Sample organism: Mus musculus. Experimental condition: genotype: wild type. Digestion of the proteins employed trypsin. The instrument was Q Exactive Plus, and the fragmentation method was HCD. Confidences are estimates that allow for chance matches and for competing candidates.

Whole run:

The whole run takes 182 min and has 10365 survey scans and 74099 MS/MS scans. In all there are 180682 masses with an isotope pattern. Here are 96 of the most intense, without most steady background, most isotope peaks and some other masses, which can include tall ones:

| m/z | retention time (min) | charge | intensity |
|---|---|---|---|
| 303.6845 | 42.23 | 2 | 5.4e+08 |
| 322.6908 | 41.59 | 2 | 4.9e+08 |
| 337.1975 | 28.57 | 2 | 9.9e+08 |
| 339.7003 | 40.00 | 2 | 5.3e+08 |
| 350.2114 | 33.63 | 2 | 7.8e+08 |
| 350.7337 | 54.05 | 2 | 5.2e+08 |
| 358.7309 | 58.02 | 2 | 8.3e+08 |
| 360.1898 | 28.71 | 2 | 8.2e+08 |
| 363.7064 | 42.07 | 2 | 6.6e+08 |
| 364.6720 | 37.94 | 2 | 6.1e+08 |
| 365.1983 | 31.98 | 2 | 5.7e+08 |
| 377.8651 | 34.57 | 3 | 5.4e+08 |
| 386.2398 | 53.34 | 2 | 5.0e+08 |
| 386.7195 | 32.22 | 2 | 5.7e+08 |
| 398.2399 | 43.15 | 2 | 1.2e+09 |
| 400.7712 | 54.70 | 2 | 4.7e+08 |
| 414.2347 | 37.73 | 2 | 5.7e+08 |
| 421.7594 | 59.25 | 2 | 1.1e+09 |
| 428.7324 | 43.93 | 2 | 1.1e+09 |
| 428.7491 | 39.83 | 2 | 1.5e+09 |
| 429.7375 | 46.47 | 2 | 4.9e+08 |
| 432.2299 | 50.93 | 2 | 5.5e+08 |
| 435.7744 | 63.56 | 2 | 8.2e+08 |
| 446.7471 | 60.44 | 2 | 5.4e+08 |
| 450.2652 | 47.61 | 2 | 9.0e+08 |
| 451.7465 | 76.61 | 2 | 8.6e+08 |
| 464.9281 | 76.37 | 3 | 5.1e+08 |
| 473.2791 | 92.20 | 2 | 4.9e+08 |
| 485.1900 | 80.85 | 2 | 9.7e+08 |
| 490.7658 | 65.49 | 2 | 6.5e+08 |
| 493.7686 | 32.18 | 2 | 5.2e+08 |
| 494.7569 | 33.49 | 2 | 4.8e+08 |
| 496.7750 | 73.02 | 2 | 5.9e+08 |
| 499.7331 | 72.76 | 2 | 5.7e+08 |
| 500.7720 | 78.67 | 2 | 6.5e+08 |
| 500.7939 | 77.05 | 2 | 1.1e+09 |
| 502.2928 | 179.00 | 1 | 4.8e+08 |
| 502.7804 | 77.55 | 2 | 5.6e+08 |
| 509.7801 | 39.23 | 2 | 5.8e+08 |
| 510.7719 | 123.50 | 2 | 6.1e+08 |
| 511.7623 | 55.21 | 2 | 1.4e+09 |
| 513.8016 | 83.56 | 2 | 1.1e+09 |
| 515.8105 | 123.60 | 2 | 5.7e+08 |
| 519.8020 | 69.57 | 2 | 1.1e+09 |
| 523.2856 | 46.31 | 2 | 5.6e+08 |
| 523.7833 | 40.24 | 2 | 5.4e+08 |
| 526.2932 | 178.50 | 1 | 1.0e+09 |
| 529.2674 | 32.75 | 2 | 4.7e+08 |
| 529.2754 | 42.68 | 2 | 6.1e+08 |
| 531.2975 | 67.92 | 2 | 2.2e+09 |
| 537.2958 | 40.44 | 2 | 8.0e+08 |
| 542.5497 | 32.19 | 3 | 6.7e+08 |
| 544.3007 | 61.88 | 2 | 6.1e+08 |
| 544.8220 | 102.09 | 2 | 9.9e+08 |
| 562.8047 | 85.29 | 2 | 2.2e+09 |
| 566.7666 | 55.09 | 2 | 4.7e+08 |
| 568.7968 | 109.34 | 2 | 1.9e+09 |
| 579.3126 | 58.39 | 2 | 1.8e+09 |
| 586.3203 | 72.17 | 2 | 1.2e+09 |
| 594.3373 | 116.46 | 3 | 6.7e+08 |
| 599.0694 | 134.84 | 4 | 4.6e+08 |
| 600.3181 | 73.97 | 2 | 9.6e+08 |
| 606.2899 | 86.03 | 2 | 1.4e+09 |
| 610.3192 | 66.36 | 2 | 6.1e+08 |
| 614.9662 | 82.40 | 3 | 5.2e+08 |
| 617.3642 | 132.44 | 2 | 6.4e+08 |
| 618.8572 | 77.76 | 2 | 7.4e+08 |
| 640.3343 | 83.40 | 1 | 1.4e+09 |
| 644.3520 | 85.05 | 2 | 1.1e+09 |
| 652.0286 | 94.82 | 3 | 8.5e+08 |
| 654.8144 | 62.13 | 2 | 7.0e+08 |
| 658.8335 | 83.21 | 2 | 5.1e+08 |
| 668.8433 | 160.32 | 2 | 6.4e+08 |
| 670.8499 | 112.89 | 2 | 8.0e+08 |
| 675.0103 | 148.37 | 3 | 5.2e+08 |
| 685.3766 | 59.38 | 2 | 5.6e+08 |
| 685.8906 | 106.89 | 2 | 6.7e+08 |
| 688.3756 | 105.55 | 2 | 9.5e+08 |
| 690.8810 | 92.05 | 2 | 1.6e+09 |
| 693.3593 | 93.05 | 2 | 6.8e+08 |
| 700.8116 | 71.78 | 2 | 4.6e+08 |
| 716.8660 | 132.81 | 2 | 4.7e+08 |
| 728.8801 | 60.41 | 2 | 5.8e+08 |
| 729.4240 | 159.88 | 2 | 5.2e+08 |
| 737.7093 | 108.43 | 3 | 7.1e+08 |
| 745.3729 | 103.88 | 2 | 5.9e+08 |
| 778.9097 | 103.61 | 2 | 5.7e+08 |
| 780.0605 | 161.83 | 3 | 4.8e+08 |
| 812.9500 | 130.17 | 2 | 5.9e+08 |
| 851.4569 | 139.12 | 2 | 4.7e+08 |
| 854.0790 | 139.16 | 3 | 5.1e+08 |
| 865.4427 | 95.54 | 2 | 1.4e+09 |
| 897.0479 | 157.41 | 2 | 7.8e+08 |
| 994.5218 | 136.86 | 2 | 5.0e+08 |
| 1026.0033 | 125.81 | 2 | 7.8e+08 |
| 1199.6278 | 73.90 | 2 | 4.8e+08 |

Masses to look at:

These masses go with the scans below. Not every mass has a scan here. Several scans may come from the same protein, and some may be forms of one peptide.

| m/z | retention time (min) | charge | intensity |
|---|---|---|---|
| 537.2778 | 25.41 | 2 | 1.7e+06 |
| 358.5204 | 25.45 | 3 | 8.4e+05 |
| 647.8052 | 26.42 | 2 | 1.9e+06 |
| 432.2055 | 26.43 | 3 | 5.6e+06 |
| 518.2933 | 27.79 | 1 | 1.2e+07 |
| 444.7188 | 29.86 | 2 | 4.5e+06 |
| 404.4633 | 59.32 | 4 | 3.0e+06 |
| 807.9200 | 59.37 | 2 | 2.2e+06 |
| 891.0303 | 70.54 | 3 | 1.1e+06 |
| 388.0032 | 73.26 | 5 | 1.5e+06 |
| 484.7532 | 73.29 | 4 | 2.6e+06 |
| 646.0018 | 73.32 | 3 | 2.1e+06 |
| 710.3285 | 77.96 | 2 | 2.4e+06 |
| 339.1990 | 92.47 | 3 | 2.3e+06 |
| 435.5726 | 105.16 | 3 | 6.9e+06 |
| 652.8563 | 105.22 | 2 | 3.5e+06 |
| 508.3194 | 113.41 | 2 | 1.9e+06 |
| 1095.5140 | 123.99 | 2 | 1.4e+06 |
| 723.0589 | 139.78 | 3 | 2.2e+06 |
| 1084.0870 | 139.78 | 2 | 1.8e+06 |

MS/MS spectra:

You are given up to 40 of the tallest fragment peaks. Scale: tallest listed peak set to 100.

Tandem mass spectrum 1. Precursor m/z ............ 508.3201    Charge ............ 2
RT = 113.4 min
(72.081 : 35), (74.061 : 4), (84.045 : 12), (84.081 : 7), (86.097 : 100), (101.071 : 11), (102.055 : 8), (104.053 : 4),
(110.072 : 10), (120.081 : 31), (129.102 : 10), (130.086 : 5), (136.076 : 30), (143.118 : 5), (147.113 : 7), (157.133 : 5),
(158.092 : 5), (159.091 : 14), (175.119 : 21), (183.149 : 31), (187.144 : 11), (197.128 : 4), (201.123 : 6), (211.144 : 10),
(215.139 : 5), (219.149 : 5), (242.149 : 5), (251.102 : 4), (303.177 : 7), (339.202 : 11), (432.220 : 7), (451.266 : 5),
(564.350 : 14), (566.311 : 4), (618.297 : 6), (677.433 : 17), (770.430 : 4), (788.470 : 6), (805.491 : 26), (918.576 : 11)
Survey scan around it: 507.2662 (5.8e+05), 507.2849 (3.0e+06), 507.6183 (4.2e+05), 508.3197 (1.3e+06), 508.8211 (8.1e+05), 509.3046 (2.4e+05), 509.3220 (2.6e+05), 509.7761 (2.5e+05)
Match: PLQILYIR
Match probability: 99%
From: FAD synthase (Flad1, Q8R123)
Marked peaks: 175.119 is y1, 451.266 is y3, 564.350 is y4, 677.433 is y5, 805.491 is y6, 918.576 is y7, 211.144 is b2, 339.202 is b3, 158.092 is y1-NH3, 788.470 is y6-NH3, 183.149 is a2, 242.149 is internal LQ, 84.045 is immonium Q-NH3, 86.097 is immonium L/I, 101.071 is immonium Q, 136.076 is immonium Y

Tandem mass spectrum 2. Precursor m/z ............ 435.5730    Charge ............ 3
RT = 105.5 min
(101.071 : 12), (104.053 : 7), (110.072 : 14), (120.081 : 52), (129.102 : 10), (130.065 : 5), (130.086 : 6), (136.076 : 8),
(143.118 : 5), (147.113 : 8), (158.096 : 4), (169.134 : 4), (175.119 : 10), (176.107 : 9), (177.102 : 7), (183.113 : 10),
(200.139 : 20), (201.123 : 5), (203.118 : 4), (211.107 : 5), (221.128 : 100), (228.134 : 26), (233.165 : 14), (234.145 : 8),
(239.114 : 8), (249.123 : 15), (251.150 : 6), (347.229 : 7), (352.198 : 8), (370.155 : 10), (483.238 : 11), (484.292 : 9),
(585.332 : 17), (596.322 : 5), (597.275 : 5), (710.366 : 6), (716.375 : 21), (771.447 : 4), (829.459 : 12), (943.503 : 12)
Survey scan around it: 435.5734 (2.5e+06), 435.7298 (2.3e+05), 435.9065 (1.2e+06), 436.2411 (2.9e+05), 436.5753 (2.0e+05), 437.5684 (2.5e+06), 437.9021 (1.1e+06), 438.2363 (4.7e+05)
Match: TFINLMTHISK
Match probability: 99%
From: V-type proton ATPase subunit H (Atp6v1h, Q8BVE3)
Marked peaks: 147.113 is y1, 234.145 is y2, 347.229 is y3, 484.292 is y4, 585.332 is y5, 716.375 is y6, 829.459 is y7, 943.503 is y8, 249.123 is b2, 129.102 is y1-H2O, 130.086 is y1-NH3, 221.128 is a2, 183.113 is internal IS-H2O, 200.139 is internal IN-CO, 201.123 is internal IS, 228.134 is internal IN, 239.114 is internal TH, 251.150 is internal HI, 352.198 is internal THI, 370.155 is internal MTH, 483.238 is internal LMTH, 104.053 is immonium M, 110.072 is immonium H, 120.081 is immonium F

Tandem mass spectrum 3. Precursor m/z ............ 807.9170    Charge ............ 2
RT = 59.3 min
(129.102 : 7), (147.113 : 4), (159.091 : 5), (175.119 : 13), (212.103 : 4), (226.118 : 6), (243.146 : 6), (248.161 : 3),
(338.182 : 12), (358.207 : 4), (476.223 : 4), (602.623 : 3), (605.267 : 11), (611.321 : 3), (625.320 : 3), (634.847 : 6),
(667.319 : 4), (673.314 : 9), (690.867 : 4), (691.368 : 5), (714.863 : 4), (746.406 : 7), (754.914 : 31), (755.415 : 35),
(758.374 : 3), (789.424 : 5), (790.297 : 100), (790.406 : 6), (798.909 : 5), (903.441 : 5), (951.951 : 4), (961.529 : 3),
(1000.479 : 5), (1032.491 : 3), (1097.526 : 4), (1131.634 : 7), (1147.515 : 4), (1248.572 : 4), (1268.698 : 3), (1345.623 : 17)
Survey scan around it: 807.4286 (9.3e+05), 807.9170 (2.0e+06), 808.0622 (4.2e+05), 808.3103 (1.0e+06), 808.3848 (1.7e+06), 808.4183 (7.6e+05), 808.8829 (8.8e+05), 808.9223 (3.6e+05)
Match: VSC(cam)HGLLDRDTLTK
Match probability: 90%
From: Copine-6 (Cpne6, Q9Z140)
Marked peaks: 147.113 is y1, 248.161 is y2, 961.529 is y8, 1131.634 is y10, 1268.698 is y11, 634.847 is y11++, 714.863 is y12++, 758.374 is y13++, 129.102 is y1-H2O, 798.909 is parent-H2O++

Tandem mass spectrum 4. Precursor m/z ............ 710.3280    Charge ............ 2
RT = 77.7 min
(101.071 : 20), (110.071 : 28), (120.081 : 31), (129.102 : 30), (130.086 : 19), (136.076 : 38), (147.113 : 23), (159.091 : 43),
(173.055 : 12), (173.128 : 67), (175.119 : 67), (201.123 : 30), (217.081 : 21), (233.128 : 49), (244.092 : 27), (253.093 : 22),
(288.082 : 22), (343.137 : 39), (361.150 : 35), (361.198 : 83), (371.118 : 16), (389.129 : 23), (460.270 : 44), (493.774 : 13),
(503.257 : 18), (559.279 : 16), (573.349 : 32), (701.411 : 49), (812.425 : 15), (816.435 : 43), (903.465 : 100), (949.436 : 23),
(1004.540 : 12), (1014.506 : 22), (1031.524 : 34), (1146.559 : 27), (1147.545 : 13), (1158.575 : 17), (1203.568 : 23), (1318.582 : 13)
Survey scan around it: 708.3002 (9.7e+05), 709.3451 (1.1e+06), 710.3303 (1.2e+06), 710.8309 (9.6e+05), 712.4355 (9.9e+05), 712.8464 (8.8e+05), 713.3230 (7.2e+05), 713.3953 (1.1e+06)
Match: TN(deam)GDQSDQLVWR
Match probability: 98%
From: Copine-6 (Cpne6, Q9Z140)
Marked peaks: 175.119 is y1, 361.198 is y2, 460.270 is y3, 573.349 is y4, 701.411 is y5, 816.435 is y6, 903.465 is y7, 1031.524 is y8, 1146.559 is y9, 1203.568 is y10, 217.081 is b2, 389.129 is b4, 1014.506 is y8-NH3, 371.118 is b4-H2O, 173.055 is internal N(deam)G, 244.092 is internal DQ, 288.082 is internal N(deam)GD, 101.071 is immonium Q, 159.091 is immonium W

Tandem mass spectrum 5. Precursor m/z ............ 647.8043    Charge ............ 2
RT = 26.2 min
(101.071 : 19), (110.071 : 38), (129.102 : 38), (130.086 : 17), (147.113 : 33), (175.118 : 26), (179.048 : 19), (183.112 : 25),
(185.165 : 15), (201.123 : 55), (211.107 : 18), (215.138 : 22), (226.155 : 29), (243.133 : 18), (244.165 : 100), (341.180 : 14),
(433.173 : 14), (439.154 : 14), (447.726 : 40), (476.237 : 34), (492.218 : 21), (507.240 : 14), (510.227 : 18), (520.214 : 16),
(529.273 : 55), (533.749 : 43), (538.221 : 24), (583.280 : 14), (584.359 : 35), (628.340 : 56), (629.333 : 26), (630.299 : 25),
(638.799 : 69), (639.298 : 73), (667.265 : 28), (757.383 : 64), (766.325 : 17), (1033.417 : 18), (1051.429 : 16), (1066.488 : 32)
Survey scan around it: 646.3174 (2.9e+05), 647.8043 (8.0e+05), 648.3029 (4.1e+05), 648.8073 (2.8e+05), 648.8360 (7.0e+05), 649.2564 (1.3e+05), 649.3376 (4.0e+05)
Match: EVN(deam)GHEVGNNPK
Match probability: 99%
From: Protein PALS2 (Pals2, Q9JLB0)
Marked peaks: 147.113 is y1, 244.165 is y2, 529.273 is y5, 628.340 is y6, 757.383 is y7, 447.726 is y8++, 476.237 is y9++, 1066.488 is y10, 533.749 is y10++, 583.280 is y11++, 538.221 is b5, 667.265 is b6, 766.325 is b7, 1051.429 is b10, 129.102 is y1-H2O, 130.086 is y1-NH3, 226.155 is y2-H2O, 341.180 is y3-NH3, 211.107 is b2-H2O, 520.214 is b5-H2O, 1033.417 is b10-H2O, 201.123 is a2, 510.227 is a5, 638.799 is parent-H2O++, 639.298 is parent-NH3++, 439.154 is internal N(deam)GHE, 110.071 is immonium H

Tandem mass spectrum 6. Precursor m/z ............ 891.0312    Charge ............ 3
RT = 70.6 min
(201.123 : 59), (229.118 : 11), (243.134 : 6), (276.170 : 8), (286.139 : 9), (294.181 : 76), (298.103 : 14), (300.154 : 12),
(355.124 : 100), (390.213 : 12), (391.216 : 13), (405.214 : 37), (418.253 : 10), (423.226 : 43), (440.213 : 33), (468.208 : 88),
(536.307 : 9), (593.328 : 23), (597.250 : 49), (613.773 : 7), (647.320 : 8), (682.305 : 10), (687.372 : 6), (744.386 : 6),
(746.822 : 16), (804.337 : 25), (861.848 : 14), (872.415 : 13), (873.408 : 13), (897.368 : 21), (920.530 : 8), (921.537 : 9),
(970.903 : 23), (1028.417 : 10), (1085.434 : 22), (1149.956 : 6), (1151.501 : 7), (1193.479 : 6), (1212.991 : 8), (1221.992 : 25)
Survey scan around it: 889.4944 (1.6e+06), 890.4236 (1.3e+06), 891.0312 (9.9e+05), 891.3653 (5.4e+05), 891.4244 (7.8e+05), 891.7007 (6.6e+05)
Match: DIGSENDFADDEHSTFEDNDSRR
Match probability: 99%
From: Sodium channel protein type 2 subunit alpha (Scn2a, B1AWN6)
Marked peaks: 418.253 is y3, 647.320 is y5, 613.773 is y10++, 682.305 is y11++, 746.822 is y12++, 804.337 is y13++, 861.848 is y14++, 897.368 is y15++, 970.903 is y16++, 1028.417 is y17++, 1085.434 is y18++, 1149.956 is y19++, 1193.479 is y20++, 1221.992 is y21++, 229.118 is b2, 286.139 is b3, 1212.991 is y21-H2O++, 201.123 is a2

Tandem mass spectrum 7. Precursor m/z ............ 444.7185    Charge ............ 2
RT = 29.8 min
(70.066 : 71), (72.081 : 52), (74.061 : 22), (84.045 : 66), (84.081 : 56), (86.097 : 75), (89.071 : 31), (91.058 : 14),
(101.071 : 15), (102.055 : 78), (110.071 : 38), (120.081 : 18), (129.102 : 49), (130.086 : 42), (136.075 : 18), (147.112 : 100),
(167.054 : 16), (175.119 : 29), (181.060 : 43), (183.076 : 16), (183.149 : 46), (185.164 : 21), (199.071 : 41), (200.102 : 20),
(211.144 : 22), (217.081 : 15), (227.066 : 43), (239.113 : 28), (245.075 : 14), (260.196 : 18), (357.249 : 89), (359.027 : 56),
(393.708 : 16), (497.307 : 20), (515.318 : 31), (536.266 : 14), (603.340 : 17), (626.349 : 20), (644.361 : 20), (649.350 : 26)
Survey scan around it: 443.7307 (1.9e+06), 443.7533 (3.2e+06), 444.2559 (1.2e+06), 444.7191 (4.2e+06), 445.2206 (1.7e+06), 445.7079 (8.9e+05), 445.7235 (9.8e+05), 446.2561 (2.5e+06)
Match: EDEGTPIK
Match probability: 99%
From: Sodium channel protein type 2 subunit alpha (Scn2a, B1AWN6)
Marked peaks: 147.112 is y1, 260.196 is y2, 357.249 is y3, 515.318 is y5, 644.361 is y6, 245.075 is b2, 129.102 is y1-H2O, 130.086 is y1-NH3, 497.307 is y5-H2O, 626.349 is y6-H2O, 227.066 is b2-H2O, 102.055 is a1, 217.081 is a2, 183.149 is internal PI-CO, 211.144 is internal PI, 70.066 is immonium P, 74.061 is immonium T, 84.045 is immonium E-H2O, 84.081 is immonium K-NH3, 86.097 is immonium L/I

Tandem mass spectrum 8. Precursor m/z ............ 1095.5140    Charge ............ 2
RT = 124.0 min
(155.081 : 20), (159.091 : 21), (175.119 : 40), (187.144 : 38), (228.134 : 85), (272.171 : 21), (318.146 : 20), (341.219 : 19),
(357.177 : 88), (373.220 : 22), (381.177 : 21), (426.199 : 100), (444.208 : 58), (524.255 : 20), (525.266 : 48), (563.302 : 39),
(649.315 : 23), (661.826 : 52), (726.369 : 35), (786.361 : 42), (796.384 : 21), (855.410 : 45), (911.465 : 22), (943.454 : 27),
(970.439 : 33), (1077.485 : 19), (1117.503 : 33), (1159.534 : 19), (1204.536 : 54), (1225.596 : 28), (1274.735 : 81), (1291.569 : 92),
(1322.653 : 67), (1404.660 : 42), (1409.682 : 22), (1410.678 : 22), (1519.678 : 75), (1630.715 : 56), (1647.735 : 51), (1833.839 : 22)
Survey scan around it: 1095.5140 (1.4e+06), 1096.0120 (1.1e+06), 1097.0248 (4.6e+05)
Match: (cam)-LGESVQDLSSFDEYSSELK
Match probability: 70%
From: V-type proton ATPase subunit H (Atp6v1h, Q8BVE3), if the peptide is right
Marked peaks: 563.302 is y5, 726.369 is y6, 855.410 is y7, 970.439 is y8, 1117.503 is y9, 1204.536 is y10, 1291.569 is y11, 1404.660 is y12, 1519.678 is y13, 1647.735 is y14, 1833.839 is y16, 228.134 is b2, 357.177 is b3, 444.208 is b4, 786.361 is b7, 1630.715 is y14-NH3, 426.199 is b4-H2O, 525.266 is b5-H2O

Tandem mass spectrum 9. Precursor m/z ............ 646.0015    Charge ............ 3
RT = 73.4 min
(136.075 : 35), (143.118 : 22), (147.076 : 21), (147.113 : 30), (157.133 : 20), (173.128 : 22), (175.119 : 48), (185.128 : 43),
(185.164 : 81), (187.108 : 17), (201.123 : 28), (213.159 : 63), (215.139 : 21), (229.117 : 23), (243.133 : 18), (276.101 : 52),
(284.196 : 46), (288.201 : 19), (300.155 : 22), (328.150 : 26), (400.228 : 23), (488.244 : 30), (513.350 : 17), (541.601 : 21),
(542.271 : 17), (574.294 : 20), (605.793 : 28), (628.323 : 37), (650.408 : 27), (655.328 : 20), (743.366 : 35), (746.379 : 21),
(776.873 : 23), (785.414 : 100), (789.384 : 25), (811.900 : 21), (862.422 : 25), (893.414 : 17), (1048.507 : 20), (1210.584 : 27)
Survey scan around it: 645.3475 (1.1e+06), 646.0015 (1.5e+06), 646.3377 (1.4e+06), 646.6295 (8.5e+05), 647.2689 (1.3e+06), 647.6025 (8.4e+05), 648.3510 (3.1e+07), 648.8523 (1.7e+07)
Match: LSLHSLC(cam)SC(cam)DIHRPLK
Match probability: 90%
From: Copine-6 (Cpne6, Q9Z140)
Marked peaks: 147.113 is y1, 513.350 is y4, 650.408 is y5, 743.366 is y12++, 811.900 is y13++, 541.601 is y13+++, 201.123 is b2, 173.128 is a2

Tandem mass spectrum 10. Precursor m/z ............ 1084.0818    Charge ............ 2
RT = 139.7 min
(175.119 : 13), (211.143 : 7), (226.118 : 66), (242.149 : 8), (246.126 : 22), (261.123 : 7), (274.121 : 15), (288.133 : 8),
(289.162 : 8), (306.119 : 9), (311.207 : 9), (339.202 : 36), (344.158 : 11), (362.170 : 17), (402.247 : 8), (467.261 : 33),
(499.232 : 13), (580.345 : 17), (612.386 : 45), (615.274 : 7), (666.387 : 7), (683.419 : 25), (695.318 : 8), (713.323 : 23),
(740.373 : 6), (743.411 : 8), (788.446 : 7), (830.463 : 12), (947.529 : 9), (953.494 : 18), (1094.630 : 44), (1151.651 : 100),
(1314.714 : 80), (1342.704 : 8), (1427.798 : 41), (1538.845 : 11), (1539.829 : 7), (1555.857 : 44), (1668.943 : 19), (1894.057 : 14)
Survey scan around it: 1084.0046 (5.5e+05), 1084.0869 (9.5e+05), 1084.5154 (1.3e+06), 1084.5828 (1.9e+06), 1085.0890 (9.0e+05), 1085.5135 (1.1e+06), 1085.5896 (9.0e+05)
Match: C(cam)LPQIQLYGPTNVAPIINR
Match probability: 90%
From: Copine-6 (Cpne6, Q9Z140)
Marked peaks: 175.119 is y1, 289.162 is y2, 402.247 is y3, 612.386 is y5, 683.419 is y6, 1094.630 is y10, 1151.651 is y11, 1314.714 is y12, 1427.798 is y13, 1555.857 is y14, 1668.943 is y15, 1894.057 is y17, 947.529 is y17++, 274.121 is b2, 499.232 is b4, 740.373 is b6, 666.387 is y6-NH3, 246.126 is a2, 211.143 is internal LP, 226.118 is internal PQ, 242.149 is internal QI, 339.202 is internal LPQ, 467.261 is internal PQIQ, 580.345 is internal PQIQL, 743.411 is internal PQIQLY

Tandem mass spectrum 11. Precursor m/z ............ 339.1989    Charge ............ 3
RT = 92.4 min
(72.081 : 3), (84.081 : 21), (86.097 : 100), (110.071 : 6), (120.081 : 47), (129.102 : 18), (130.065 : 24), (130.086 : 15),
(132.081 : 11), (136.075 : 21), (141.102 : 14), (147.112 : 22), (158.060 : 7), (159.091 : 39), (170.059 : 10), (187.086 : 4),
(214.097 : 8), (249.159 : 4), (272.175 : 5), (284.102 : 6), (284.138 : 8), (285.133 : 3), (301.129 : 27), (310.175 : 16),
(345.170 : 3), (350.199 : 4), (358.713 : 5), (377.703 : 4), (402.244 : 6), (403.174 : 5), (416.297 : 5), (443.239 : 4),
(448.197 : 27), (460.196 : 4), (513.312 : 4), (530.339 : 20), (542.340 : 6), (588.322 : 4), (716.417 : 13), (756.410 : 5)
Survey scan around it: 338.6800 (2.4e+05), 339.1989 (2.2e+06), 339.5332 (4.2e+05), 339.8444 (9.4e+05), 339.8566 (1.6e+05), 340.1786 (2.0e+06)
Match: LWWNLRK
Match probability: 65%
Next best: IWWNLRK, 30%
The I/L forms fit the peaks equally well.
From: Sodium channel protein type 2 subunit alpha (Scn2a, B1AWN6) (or a close relative)
Marked peaks (top candidate): 147.112 is y1, 416.297 is y3, 530.339 is y4, 716.417 is y5, 358.713 is y5++, 129.102 is y1-H2O, 130.086 is y1-NH3, 513.312 is y4-NH3, 350.199 is y5-NH3++, 443.239 is y6-NH3++, 272.175 is a2, 301.129 is internal WN, 84.081 is immonium K-NH3, 86.097 is immonium L/I, 159.091 is immonium W

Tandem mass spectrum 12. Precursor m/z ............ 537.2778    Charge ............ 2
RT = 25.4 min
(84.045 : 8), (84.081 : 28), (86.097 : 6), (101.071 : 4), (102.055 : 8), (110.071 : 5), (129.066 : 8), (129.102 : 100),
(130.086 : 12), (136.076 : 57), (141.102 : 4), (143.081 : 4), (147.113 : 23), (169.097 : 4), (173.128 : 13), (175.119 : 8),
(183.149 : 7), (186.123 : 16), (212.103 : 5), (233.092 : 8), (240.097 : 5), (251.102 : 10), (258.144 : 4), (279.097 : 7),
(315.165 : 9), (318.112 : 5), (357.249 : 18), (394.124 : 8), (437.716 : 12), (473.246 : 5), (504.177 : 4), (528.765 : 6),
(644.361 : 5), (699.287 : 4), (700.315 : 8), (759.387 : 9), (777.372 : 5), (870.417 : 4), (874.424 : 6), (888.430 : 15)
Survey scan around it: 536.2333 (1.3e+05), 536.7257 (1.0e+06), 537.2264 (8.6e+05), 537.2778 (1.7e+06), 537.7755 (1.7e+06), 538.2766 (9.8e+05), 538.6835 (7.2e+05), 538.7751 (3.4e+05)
Relative to scan 7, this peptide measures about 185.12 Da heavier. Shared peaks include that scan's y1, y3 and y6.
Match: GKEDEGTPIK
Match probability: 99%
From: Sodium channel protein type 2 subunit alpha (Scn2a, B1AWN6)
Marked peaks: 147.113 is y1, 357.249 is y3, 644.361 is y6, 759.387 is y7, 888.430 is y8, 186.123 is b2, 315.165 is b3, 129.102 is y1-H2O, 130.086 is y1-NH3, 870.417 is y8-H2O, 169.097 is b2-NH3, 699.287 is b7-H2O, 528.765 is parent-NH3++, 84.045 is immonium E-H2O, 84.081 is immonium K-NH3, 86.097 is immonium L/I, 102.055 is immonium E

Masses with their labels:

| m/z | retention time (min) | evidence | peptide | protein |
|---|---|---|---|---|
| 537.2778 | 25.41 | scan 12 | GKEDEGTPIK | Scn2a |
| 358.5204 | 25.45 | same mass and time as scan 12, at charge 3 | GKEDEGTPIK | Scn2a |
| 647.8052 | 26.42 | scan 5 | EVN(deam)GHEVGNNPK | Pals2 |
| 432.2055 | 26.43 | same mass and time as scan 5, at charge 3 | EVN(deam)GHEVGNNPK | Pals2 |
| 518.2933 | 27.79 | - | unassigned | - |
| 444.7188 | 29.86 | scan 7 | EDEGTPIK | Scn2a |
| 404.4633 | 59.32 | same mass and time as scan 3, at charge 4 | VSC(cam)HGLLDRDTLTK | Cpne6 |
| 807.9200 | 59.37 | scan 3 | VSC(cam)HGLLDRDTLTK | Cpne6 |
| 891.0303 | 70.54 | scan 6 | DIGSENDFADDEHSTFEDNDSRR | Scn2a |
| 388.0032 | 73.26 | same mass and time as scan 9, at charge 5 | LSLHSLC(cam)SC(cam)DIHRPLK | Cpne6 |
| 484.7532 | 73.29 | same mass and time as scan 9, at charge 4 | LSLHSLC(cam)SC(cam)DIHRPLK | Cpne6 |
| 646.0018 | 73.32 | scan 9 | LSLHSLC(cam)SC(cam)DIHRPLK | Cpne6 |
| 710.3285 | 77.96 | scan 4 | TN(deam)GDQSDQLVWR | Cpne6 |
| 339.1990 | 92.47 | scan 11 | LWWNLRK (I or L uncertain) | Scn2a (or a close relative) |
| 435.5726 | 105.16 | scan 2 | TFINLMTHISK | Atp6v1h |
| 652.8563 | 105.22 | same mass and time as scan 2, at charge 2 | TFINLMTHISK | Atp6v1h |
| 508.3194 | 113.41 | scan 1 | PLQILYIR | Flad1 |
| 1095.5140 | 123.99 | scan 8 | (cam)-LGESVQDLSSFDEYSSELK (uncertain) | Atp6v1h, if the peptide is right |
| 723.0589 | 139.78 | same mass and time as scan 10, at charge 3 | C(cam)LPQIQLYGPTNVAPIINR | Cpne6 |
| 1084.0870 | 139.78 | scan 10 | C(cam)LPQIQLYGPTNVAPIINR | Cpne6 |

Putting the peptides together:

- Scans 3, 4, 9 and 10: 4 peptides of Copine-6 (Cpne6, Q9Z140). These scans cover residues 26-39, 181-192, 209-224 and 400-418 of its 557 residues.
- Scans 6, 7, 11 and 12: 4 peptides of Sodium channel protein type 2 subunit alpha (Scn2a, B1AWN6). These scans cover residues 586-608, 1194-1200 and 1938-1947 of its 2006 residues. 1 of the peptides could also come from a close relative.